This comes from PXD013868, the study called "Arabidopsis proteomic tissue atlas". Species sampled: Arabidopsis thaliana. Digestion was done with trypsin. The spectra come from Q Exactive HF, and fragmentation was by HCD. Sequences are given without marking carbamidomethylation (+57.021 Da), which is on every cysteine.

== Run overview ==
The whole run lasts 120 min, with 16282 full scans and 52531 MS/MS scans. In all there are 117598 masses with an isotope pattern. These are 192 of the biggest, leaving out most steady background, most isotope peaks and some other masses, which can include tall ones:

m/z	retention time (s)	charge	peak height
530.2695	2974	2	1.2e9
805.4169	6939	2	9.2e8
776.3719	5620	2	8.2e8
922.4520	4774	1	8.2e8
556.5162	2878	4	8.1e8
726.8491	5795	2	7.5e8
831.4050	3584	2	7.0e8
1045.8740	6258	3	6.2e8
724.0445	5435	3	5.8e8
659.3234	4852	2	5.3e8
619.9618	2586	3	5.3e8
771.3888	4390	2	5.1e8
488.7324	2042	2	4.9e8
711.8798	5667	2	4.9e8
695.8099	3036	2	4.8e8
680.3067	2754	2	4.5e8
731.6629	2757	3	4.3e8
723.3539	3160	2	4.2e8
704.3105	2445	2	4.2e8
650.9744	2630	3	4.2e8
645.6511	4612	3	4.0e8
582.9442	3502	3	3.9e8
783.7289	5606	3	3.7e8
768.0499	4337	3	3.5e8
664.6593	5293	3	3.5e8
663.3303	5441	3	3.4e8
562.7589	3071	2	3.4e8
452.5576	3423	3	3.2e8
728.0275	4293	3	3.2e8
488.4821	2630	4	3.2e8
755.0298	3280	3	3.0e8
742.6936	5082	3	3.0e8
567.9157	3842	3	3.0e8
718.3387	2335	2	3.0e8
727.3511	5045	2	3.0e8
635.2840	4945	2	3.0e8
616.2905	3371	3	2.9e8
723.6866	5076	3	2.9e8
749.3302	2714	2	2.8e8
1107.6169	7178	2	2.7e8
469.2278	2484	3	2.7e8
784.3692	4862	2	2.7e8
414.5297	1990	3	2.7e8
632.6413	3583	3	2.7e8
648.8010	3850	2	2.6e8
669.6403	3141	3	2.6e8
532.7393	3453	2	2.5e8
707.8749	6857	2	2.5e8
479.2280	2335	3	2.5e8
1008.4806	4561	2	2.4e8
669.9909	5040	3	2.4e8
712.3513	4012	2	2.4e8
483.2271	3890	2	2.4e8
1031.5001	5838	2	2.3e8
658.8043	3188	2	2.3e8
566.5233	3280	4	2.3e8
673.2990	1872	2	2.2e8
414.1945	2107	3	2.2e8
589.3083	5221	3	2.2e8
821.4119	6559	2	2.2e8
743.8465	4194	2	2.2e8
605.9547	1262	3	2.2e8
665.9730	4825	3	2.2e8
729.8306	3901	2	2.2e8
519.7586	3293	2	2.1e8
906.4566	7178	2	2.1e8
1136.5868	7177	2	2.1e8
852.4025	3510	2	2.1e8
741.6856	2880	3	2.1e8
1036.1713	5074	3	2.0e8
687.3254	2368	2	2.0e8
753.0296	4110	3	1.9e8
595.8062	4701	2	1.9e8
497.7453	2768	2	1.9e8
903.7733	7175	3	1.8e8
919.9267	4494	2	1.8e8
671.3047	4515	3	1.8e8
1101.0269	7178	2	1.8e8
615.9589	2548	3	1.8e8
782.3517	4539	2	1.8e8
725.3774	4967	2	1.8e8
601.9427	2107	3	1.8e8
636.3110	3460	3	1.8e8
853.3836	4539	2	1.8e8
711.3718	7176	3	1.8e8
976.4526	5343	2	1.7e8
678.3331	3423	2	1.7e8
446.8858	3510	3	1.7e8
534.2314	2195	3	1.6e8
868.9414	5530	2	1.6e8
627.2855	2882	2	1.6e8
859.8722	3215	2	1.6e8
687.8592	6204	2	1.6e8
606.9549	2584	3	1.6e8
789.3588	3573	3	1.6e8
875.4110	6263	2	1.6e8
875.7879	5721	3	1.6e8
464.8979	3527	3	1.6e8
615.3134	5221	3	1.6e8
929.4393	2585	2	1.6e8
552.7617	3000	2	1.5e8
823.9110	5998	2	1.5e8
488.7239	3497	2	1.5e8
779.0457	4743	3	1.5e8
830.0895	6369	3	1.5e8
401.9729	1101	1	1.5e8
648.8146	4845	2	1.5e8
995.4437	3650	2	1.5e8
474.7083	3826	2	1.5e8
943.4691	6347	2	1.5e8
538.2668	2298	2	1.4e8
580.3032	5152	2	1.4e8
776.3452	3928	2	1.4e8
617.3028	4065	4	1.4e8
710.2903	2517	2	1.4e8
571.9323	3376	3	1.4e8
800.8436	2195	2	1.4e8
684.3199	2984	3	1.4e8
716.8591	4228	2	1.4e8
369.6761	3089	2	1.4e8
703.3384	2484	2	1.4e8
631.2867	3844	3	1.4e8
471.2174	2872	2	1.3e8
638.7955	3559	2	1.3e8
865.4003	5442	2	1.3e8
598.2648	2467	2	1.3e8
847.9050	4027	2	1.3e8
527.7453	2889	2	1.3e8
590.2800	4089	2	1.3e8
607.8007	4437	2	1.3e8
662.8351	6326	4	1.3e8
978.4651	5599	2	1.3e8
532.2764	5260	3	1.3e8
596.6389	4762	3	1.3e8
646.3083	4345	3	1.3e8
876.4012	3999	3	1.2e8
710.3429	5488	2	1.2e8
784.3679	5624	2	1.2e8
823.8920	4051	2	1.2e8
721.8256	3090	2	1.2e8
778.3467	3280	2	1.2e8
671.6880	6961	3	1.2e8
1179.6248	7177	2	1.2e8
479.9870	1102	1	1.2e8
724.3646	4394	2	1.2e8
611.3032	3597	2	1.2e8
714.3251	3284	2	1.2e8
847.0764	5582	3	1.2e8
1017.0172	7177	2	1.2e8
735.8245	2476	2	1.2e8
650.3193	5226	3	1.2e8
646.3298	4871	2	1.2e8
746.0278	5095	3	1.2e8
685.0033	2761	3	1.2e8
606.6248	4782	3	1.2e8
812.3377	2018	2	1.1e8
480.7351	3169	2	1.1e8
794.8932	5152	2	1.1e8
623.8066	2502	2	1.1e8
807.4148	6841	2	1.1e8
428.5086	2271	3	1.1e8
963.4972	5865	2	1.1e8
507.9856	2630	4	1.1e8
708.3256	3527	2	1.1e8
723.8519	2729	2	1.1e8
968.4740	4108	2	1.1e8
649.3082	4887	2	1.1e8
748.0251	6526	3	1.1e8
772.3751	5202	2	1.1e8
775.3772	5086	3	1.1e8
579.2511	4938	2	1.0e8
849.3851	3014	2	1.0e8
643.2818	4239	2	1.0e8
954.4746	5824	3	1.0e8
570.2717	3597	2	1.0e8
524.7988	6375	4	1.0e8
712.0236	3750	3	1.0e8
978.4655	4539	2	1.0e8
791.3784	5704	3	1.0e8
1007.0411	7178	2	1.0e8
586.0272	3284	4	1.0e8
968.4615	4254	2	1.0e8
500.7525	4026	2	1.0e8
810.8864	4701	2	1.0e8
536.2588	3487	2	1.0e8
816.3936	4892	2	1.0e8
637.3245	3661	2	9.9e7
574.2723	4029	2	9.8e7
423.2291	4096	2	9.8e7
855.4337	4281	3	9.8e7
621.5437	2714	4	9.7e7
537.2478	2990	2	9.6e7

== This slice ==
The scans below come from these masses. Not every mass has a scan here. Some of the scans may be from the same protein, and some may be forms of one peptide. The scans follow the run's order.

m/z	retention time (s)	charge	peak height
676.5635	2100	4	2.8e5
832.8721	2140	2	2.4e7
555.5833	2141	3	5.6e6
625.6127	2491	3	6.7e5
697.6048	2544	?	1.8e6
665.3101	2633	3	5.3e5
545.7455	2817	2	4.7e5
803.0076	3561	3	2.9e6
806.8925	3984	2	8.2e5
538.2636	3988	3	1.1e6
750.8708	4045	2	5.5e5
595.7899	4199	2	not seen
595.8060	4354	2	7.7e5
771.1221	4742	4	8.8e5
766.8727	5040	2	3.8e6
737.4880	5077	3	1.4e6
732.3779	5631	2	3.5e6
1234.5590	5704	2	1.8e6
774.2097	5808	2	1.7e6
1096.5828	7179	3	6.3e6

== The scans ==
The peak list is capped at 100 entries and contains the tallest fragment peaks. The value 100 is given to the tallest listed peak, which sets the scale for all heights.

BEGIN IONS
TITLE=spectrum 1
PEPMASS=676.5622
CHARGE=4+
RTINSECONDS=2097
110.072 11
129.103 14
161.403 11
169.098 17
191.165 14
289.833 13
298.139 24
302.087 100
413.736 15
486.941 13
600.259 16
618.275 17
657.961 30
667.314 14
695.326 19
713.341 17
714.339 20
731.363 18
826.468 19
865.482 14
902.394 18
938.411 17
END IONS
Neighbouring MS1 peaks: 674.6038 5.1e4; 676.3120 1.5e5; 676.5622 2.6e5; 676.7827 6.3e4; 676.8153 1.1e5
Leading candidate: none found

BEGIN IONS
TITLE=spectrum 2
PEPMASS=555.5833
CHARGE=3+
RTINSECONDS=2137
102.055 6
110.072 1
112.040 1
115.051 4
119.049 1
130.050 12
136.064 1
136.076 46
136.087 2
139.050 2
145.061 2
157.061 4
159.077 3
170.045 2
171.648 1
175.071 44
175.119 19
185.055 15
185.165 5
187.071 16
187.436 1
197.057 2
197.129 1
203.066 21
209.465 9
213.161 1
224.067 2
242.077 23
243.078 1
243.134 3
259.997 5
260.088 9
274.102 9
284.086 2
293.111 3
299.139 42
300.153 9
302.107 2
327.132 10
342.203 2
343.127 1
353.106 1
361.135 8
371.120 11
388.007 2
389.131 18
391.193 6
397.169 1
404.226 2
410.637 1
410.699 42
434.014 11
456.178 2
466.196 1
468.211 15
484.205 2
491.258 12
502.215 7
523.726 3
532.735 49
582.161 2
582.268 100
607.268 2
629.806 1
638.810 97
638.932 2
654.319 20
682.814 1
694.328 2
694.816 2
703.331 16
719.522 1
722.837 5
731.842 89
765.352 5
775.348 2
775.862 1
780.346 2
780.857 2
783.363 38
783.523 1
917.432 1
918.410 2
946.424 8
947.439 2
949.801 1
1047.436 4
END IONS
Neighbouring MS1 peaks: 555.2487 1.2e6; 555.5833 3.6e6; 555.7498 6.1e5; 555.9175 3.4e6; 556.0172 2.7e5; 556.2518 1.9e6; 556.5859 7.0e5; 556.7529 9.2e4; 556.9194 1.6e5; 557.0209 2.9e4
Leading candidate: DSGELVEDGRSESER
Probability: 0.99
Protein: Lysine-specific demethylase JMJ27 (JMJ27, Q8VYB9)
Explained peaks: 175.119 (y1); 391.193 (y3); 607.268 (y5); 410.699 (y7^2+); 468.211 (y8^2+); 532.735 (y9^2+); 582.268 (y10^2+); 638.810 (y11^2+); 703.331 (y12^2+); 731.842 (y13^2+); 203.066 (b2); 260.088 (b3); 389.131 (b4); 502.215 (b5); 1047.436 (y9-17); 523.726 (y9-18^2+); 629.806 (y11-18^2+); 694.328 (y12-18^2+); 694.816 (y12-17^2+); 722.837 (y13-18^2+); 185.055 (b2-18); 242.077 (b3-18); 371.120 (b4-18); 484.205 (b5-18); 175.071 (a2); 361.135 (a4); 145.061 (int SG); 159.077 (int GE-28); 185.165 (int LV-28); 187.071 (int GE); 213.161 (int LV); 243.134 (int EL); 274.102 (int SGE); 300.153 (int GEL); 342.203 (int ELV); 102.055 (Imm-E); 243.078 (b3-18 isotope)
Probably mixed in: YYEYSTQR [z=2] - 327.132 (b2); 404.226 (y3); 456.178 (b3); 491.258 (y4); 654.319 (y5); 783.363 (y6); 946.424 (y7)

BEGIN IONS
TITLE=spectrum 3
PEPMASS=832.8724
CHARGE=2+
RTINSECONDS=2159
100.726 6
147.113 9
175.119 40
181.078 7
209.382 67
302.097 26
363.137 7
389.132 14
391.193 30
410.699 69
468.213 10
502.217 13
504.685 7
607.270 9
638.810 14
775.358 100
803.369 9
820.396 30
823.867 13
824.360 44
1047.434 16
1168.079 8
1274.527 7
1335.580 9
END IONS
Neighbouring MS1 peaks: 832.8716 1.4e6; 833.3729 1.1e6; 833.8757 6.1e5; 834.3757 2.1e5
The same neutral mass as scan 2, in a different charge state and at about the same time. Recurring here: that scan's b4, b5, y1, y3, y5, y7^2+, y8^2+ and y11^2+.
Leading candidate: DSGELVEDGRSESER
Probability: 0.99
Protein: Lysine-specific demethylase JMJ27 (JMJ27, Q8VYB9)
Explained peaks: 175.119 (y1); 391.193 (y3); 607.270 (y5); 820.396 (y7); 410.699 (y7^2+); 468.213 (y8^2+); 638.810 (y11^2+); 775.358 (y14^2+); 389.132 (b4); 502.217 (b5); 803.369 (y7-17); 1047.434 (y9-17); 823.867 (precursor-18^2+); 824.360 (precursor-17^2+); 302.097 (int EDG)

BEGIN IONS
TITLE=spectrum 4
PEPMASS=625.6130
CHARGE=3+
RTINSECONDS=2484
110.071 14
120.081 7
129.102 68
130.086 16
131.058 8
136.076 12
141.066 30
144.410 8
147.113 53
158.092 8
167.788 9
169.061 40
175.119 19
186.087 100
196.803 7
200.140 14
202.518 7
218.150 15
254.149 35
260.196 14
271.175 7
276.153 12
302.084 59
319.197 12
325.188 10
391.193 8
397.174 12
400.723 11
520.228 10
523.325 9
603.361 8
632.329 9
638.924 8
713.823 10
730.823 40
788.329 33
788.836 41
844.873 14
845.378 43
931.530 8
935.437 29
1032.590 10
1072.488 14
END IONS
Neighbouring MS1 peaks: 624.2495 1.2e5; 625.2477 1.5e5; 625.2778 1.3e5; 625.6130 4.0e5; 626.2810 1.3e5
Leading candidate: ANLDMEQHSSENEEIK via the M+1 peak
Probability: 0.99
Protein: DEAD-box ATP-dependent RNA helicase 27 (RH27, Q9SB89)
Explained peaks: 147.113 (y1); 260.196 (y2); 632.329 (y5); 935.437 (y8); 1072.488 (y9); 730.823 (y12^2+); 788.329 (y13^2+); 844.873 (y14^2+); 186.087 (b2); 129.102 (y1-18); 130.086 (y1-17); 169.061 (b2-17); 397.174 (b4-17); 158.092 (a2); 271.175 (a3); 110.071 (Imm-H); 788.836 (y13^2+ isotope); 845.378 (y14^2+ isotope)

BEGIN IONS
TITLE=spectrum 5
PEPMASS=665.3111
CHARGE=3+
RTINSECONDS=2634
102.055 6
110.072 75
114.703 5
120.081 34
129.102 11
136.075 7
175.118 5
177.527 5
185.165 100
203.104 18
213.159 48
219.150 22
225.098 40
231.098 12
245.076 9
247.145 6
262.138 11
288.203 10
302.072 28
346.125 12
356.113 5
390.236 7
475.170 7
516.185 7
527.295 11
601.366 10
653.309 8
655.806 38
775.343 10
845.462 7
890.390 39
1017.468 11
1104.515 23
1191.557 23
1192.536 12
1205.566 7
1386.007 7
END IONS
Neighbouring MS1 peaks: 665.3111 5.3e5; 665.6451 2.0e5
Leading candidate: LVTEDETSDFDNVHKDK via the M+2 peak
Probability: 0.90
Protein: Uncharacterized protein T10D10.3 (T10D10.3, Q9C9E8)
Explained peaks: 262.138 (y2); 390.236 (y3); 527.295 (y4); 653.309 (y11^2+); 775.343 (y13^2+); 890.390 (y15^2+); 213.159 (b2); 129.102 (y1-18); 185.165 (a2); 203.104 (int TE-28); 231.098 (int TE); 245.076 (int ED); 346.125 (int TED); 475.170 (int TEDE); 102.055 (Imm-E); 110.072 (Imm-H); 120.081 (Imm-F)

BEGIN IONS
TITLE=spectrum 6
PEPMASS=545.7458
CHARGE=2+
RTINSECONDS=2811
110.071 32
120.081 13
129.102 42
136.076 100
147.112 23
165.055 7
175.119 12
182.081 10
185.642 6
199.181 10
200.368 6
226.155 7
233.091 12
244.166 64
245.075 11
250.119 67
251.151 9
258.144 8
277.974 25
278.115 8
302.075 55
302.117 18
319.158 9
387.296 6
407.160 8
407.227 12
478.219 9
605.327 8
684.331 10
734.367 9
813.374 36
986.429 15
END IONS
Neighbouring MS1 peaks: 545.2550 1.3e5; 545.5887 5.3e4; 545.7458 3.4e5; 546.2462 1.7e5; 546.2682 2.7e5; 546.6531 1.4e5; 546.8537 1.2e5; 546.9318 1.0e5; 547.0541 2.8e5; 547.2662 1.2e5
Leading candidate: NYENYYPK
Probability: 0.99
Protein: ATP-dependent zinc metalloprotease FTSH 10, mitochondrial (FTSH10, Q8VZI8)
Explained peaks: 147.112 (y1); 244.166 (y2); 407.227 (y3); 684.331 (y5); 813.374 (y6); 278.115 (b2); 407.160 (b3); 129.102 (y1-18); 226.155 (y2-18); 250.119 (a2); 136.076 (Imm-Y)

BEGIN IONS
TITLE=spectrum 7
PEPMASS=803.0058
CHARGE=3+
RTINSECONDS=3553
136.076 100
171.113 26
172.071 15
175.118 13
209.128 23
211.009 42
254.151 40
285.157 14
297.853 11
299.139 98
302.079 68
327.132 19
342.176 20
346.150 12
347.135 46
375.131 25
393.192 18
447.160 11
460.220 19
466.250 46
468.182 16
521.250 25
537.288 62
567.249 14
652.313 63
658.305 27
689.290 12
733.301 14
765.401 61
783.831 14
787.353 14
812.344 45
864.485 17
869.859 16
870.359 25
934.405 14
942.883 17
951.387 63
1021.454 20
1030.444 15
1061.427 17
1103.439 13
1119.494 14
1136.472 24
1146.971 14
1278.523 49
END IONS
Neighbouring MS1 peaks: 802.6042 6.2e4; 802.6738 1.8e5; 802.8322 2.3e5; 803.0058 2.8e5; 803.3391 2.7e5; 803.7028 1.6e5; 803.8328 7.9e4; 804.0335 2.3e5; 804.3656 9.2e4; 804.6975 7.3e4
Leading candidate: IGNGYYDGTNNTDSFEHQMSR via the M+1 peak
Probability: 0.99
Protein: Uncharacterized protein T10D10.3 (T10D10.3, Q9C9E8)
Explained peaks: 175.118 (y1); 393.192 (y3); 521.250 (y4); 658.305 (y5); 787.353 (y6); 934.405 (y7); 1021.454 (y8); 1136.472 (y9); 733.301 (y12^2+); 783.831 (y13^2+); 812.344 (y14^2+); 869.859 (y15^2+); 951.387 (y16^2+); 1061.427 (y18^2+); 1146.971 (y20^2+); 171.113 (b2); 285.157 (b3); 342.176 (b4); 942.883 (y16-17^2+); 136.076 (Imm-Y); 870.359 (y15^2+ isotope)

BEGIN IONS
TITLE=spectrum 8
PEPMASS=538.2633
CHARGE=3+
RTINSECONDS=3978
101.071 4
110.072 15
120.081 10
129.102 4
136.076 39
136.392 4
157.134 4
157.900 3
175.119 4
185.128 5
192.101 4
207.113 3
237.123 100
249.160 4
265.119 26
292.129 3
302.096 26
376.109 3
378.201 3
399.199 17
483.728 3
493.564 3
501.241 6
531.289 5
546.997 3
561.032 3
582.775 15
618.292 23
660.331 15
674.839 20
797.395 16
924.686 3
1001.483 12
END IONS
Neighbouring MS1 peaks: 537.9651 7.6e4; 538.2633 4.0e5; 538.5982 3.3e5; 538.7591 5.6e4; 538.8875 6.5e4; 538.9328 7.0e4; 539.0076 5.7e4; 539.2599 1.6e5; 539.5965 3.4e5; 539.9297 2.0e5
Leading candidate: TYIAYGFHEELNR
Probability: 0.99
Protein: Lysine-specific demethylase JMJ27 (JMJ27, Q8VYB9)
Explained peaks: 175.119 (y1); 531.289 (y4); 660.331 (y5); 797.395 (y6); 399.199 (y6^2+); 1001.483 (y8); 501.241 (y8^2+); 582.775 (y9^2+); 618.292 (y10^2+); 674.839 (y11^2+); 265.119 (b2); 378.201 (b3); 237.123 (a2); 157.134 (int IA-28); 185.128 (int IA); 292.129 (int AYG); 110.072 (Imm-H); 120.081 (Imm-F); 136.076 (Imm-Y)

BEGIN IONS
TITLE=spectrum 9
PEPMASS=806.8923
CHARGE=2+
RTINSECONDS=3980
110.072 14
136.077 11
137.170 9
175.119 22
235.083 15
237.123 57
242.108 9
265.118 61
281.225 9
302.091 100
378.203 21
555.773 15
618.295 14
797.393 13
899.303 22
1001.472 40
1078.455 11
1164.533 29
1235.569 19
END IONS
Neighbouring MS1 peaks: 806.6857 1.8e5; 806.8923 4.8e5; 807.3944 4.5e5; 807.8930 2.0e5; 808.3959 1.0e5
Same neutral mass as scan 8, in a different charge state and at about the same time. Shared peaks include that scan's b2, b3, y1, y6, y8 and y10^2+.
Leading candidate: TYIAYGFHEELNR
Probability: 0.99
Protein: Lysine-specific demethylase JMJ27 (JMJ27, Q8VYB9)
Explained peaks: 175.119 (y1); 797.393 (y6); 1001.472 (y8); 1164.533 (y9); 1235.569 (y10); 618.295 (y10^2+); 265.118 (b2); 378.203 (b3); 237.123 (a2); 110.072 (Imm-H); 136.077 (Imm-Y)

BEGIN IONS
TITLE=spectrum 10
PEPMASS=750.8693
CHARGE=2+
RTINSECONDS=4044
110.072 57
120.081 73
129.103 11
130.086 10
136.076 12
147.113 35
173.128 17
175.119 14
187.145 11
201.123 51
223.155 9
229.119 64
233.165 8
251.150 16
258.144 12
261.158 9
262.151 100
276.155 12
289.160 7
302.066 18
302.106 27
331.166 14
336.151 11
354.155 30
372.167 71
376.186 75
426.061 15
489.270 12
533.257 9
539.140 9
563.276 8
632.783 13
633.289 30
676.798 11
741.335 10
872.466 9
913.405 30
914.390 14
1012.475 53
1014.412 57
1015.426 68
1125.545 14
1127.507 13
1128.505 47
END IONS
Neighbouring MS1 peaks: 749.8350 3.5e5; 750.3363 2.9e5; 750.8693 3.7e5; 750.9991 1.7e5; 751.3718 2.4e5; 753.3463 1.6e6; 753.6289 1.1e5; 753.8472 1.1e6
Leading candidate: DLFIVDQHAADEK
Probability: 0.99
Protein: DNA mismatch repair protein PMS1 (PMS1, Q941I6)
Explained peaks: 147.113 (y1); 276.155 (y2); 533.257 (y5); 913.405 (y8); 1012.475 (y9); 1125.545 (y10); 563.276 (y10^2+); 229.119 (b2); 376.186 (b3); 489.270 (b4); 129.103 (y1-18); 130.086 (y1-17); 258.144 (y2-18); 201.123 (a2); 233.165 (int LF-28); 261.158 (int LF); 110.072 (Imm-H); 120.081 (Imm-F)

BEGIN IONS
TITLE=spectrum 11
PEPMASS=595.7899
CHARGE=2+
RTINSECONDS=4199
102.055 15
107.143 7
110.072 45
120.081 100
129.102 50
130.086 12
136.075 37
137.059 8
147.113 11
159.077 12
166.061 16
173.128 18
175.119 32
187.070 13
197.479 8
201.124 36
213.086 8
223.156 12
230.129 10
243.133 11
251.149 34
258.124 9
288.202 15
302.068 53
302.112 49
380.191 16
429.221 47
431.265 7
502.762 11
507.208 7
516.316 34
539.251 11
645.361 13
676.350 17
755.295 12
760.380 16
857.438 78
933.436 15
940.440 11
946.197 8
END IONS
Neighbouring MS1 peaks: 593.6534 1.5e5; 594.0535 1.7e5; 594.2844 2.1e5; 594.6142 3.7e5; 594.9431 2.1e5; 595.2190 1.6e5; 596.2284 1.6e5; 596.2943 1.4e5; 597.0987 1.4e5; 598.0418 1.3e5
Leading candidate: GEFPDEVELR
Probability: 0.99
Protein: Uncharacterized protein T10D10.3 (T10D10.3, Q9C9E8)
Explained peaks: 175.119 (y1); 288.202 (y2); 516.316 (y4); 645.361 (y5); 760.380 (y6); 857.438 (y7); 429.221 (y7^2+); 502.762 (y8^2+); 187.070 (b2); 159.077 (a2); 213.086 (int PD); 243.133 (int EL); 102.055 (Imm-E); 120.081 (Imm-F)

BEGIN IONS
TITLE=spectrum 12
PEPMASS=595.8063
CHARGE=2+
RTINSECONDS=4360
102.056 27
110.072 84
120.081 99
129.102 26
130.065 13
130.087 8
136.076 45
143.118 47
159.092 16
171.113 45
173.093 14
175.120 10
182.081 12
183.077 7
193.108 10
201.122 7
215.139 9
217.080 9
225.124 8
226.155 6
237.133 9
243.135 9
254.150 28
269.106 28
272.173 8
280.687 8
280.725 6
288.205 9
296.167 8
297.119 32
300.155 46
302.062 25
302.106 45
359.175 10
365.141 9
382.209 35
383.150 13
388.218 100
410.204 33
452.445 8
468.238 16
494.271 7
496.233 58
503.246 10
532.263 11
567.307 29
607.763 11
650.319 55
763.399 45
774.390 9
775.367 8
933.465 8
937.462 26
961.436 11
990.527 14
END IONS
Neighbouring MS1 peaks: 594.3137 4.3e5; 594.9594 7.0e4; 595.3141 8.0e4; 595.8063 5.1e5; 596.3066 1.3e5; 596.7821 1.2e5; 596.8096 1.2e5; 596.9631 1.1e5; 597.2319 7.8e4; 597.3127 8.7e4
Leading candidate: EAGGLIFDPSGK
Probability: 0.90
Protein: Inositol-phosphate phosphatase (VTC4, Q9M8S8)
Explained peaks: 388.218 (y4); 503.246 (y5); 650.319 (y6); 763.399 (y7); 382.209 (y7^2+); 990.527 (y10); 129.102 (y1-18); 130.087 (y1-17); 183.077 (b2-18); 297.119 (b4-18); 410.204 (b5-18); 102.056 (a1); 173.093 (a2); 120.081 (Imm-F)

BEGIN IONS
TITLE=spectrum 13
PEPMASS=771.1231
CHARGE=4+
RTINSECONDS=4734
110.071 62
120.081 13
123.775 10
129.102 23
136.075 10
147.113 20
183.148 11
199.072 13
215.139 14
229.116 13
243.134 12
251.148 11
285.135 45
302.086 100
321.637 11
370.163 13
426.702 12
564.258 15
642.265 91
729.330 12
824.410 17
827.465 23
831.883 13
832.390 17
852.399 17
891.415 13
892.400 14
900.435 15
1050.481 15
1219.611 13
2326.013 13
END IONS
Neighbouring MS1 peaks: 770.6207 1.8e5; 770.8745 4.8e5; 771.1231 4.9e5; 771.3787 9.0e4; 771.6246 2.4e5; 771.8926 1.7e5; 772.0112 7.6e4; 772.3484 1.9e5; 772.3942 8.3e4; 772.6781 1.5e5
Leading candidate: HFNNEPLESVIHPIHDQTM(ox)FLSDSQK via the M+2 peak
Probability: 0.90
Protein: Lysine-specific demethylase JMJ27 (JMJ27, Q8VYB9)
Explained peaks: 147.113 (y1); 564.258 (y5); 824.410 (y7); 831.883 (y14^2+); 900.435 (y15^2+); 1219.611 (y21^2+); 285.135 (b2); 642.265 (b5); 321.637 (b5^2+); 370.163 (b6^2+); 852.399 (b7); 426.702 (b7^2+); 129.102 (y1-18); 891.415 (y15-18^2+); 1050.481 (b9-18); 215.139 (int LE-28); 243.134 (int LE); 251.148 (int IH); 110.071 (Imm-H); 120.081 (Imm-F); 832.390 (y14^2+ isotope)

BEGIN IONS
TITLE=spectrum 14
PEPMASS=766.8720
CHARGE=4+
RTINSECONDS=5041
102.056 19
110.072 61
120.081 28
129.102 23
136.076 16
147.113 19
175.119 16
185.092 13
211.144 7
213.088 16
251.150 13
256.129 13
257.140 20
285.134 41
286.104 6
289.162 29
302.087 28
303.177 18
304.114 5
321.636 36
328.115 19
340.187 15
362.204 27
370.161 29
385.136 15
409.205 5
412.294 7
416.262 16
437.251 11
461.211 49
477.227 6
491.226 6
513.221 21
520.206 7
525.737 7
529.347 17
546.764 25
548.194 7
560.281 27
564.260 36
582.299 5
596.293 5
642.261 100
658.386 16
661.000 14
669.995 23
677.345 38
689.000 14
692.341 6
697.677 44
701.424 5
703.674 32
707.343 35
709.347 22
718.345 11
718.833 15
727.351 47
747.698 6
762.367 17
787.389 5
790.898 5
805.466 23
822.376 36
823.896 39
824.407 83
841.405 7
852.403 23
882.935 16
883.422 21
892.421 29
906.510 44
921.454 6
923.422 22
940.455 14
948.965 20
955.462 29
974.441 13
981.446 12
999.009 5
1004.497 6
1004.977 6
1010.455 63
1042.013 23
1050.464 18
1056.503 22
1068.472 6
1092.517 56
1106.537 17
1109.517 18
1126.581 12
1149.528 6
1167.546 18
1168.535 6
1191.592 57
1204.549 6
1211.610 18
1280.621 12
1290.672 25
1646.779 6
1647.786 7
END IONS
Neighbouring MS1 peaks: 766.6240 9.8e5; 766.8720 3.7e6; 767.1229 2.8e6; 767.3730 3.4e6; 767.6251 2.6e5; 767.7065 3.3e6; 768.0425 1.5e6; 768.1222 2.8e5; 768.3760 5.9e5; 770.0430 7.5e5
Leading candidate: HFNNEPLESVIHPIHDQTMFLSDSQK via the M+1 peak
Probability: 0.99
Protein: Lysine-specific demethylase JMJ27 (JMJ27, Q8VYB9)
Explained peaks: 147.113 (y1); 362.204 (y3); 477.227 (y4); 564.260 (y5); 677.345 (y6); 824.407 (y7); 955.462 (y8); 1056.503 (y9); 718.833 (y12^2+); 1646.779 (y14); 823.896 (y14^2+); 892.421 (y15^2+); 948.965 (y16^2+); 1042.013 (y18^2+); 1106.537 (y19^2+); 1211.610 (y21^2+); 285.134 (b2); 513.221 (b4); 642.261 (b5); 321.636 (b5^2+); 370.161 (b6^2+); 852.403 (b7); 981.446 (b8); 491.226 (b8^2+); 1068.472 (b9); 1167.546 (b10); 1280.621 (b11); 709.347 (b12^2+); 882.935 (b15^2+); 940.455 (b16^2+); 1004.497 (b17^2+); 669.995 (b17^3+); 703.674 (b18^3+); 129.102 (y1-18); 883.422 (y15-18^2+); 1050.464 (b9-18); 525.737 (b9-18^2+); 1149.528 (b10-18); 257.140 (a2); 762.367 (precursor-17^4+); 211.144 (int PL); 251.150 (int IH); 340.187 (int EPL); 437.251 (int SVIH); 102.056 (Imm-E); 110.072 (Imm-H); 120.081 (Imm-F); 1647.786 (y14 isotope)

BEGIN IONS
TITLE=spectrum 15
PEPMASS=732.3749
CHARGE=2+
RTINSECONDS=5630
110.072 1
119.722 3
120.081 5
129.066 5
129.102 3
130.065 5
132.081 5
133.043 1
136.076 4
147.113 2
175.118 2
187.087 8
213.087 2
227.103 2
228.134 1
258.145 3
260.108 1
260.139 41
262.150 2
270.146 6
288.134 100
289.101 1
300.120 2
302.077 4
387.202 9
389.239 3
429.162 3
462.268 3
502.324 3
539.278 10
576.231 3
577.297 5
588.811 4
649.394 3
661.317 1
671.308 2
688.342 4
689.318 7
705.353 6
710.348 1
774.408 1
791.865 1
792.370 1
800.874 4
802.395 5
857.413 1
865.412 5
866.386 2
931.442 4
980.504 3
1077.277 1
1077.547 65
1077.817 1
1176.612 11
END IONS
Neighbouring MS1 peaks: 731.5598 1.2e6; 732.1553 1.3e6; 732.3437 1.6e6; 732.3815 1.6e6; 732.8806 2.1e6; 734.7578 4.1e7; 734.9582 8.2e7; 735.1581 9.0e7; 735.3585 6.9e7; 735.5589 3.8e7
Leading candidate: TWVPDSEFLLEK
Probability: 0.99
Protein: Receptor-like protein kinase HERK 1 (HERK1, Q9LX66)
Explained peaks: 147.113 (y1); 389.239 (y3); 502.324 (y4); 649.394 (y5); 1077.547 (y9); 539.278 (y9^2+); 1176.612 (y10); 588.811 (y10^2+); 288.134 (b2); 387.202 (b3); 129.102 (y1-18); 258.145 (y2-18); 260.139 (a2); 213.087 (int PD); 300.120 (int PDS); 429.162 (int PDSE); 576.231 (int PDSEF); 689.318 (int PDSEFL); 120.081 (Imm-F)

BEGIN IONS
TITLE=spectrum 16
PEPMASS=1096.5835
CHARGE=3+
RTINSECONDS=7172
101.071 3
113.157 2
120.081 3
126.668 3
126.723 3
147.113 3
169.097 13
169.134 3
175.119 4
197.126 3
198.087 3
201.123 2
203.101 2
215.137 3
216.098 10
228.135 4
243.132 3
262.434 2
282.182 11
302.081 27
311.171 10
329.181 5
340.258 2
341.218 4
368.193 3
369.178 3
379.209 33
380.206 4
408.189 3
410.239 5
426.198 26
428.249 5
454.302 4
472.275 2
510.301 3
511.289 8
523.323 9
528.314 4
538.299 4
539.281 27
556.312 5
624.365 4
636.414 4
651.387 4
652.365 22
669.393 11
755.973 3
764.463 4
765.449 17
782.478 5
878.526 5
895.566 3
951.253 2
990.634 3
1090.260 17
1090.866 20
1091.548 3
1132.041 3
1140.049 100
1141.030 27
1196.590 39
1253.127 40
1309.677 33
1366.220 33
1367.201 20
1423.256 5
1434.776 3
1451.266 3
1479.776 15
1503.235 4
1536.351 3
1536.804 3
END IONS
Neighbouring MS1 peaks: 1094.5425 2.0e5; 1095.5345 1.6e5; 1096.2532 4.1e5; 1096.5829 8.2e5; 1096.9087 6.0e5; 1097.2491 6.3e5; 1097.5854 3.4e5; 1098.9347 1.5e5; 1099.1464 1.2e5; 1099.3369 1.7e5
Leading candidate: QSLGGLLILLPQTFRPGNVGGGSLSSENDGFR via the M+1 peak
Probability: 0.90
Protein: Nicalin (At3g44330, A0A654FDL4)
Explained peaks: 175.119 (y1); 379.209 (y3); 1140.049 (y22^2+); 1196.590 (y23^2+); 1253.127 (y24^2+); 1309.677 (y25^2+); 1366.220 (y26^2+); 1451.266 (y28^2+); 1479.776 (y29^2+); 216.098 (b2); 329.181 (b3); 556.312 (b6); 669.393 (b7); 782.478 (b8); 895.566 (b9); 198.087 (b2-18); 311.171 (b3-18); 368.193 (b4-18); 369.178 (b4-17); 426.198 (b5-17); 538.299 (b6-18); 539.281 (b6-17); 651.387 (b7-18); 652.365 (b7-17); 764.463 (b8-18); 765.449 (b8-17); 878.526 (b9-17); 990.634 (b10-18); 101.071 (a1); 528.314 (a6); 1090.260 (precursor-18^3+); 201.123 (int SL); 228.135 (int LGG); 340.258 (int LLI); 341.218 (int LGGL); 120.081 (Imm-F)

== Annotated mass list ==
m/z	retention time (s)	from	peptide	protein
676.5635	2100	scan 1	not assigned	-
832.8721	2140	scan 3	DSGELVEDGRSESER	JMJ27
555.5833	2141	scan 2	DSGELVEDGRSESER	JMJ27
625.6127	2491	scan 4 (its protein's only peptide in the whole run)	ANLDMEQHSSENEEIK via the M+1 peak	RH27 (rests on one peptide)
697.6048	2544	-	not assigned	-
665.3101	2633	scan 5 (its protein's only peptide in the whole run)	LVTEDETSDFDNVHKDK via the M+2 peak	T10D10.3 (rests on one peptide)
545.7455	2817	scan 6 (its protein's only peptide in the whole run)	NYENYYPK	FTSH10 (rests on one peptide)
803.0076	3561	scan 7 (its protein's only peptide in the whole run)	IGNGYYDGTNNTDSFEHQMSR via the M+1 peak	T10D10.3 (rests on one peptide)
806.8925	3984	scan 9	TYIAYGFHEELNR	JMJ27
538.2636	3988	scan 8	TYIAYGFHEELNR	JMJ27
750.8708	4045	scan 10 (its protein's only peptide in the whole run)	DLFIVDQHAADEK	PMS1 (rests on one peptide)
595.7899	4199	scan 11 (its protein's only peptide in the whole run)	GEFPDEVELR	T10D10.3 (rests on one peptide)
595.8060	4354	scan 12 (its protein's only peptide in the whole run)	EAGGLIFDPSGK	VTC4 (rests on one peptide)
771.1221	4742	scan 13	HFNNEPLESVIHPIHDQTM(ox)FLSDSQK via the M+2 peak	JMJ27
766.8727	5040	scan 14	HFNNEPLESVIHPIHDQTMFLSDSQK via the M+1 peak	JMJ27
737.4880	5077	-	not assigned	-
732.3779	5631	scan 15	TWVPDSEFLLEK	HERK1
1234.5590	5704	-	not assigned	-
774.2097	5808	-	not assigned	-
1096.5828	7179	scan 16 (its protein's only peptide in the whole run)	QSLGGLLILLPQTFRPGNVGGGSLSSENDGFR via the M+1 peak	Nicalin (A0A654FDL4) (rests on one peptide)

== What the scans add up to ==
- Scans 2, 3, 8, 9, 13 and 14: 3 peptides of Lysine-specific demethylase JMJ27 (JMJ27, Q8VYB9). These scans cover residues 13-27, 526-538 and 711-736 of its 840 residues.
- Scans 5, 7 and 11: 3 peptides of Uncharacterized protein T10D10.3 (T10D10.3, Q9C9E8). These scans cover residues 148-164, 481-501 and 549-558 of its 758 residues.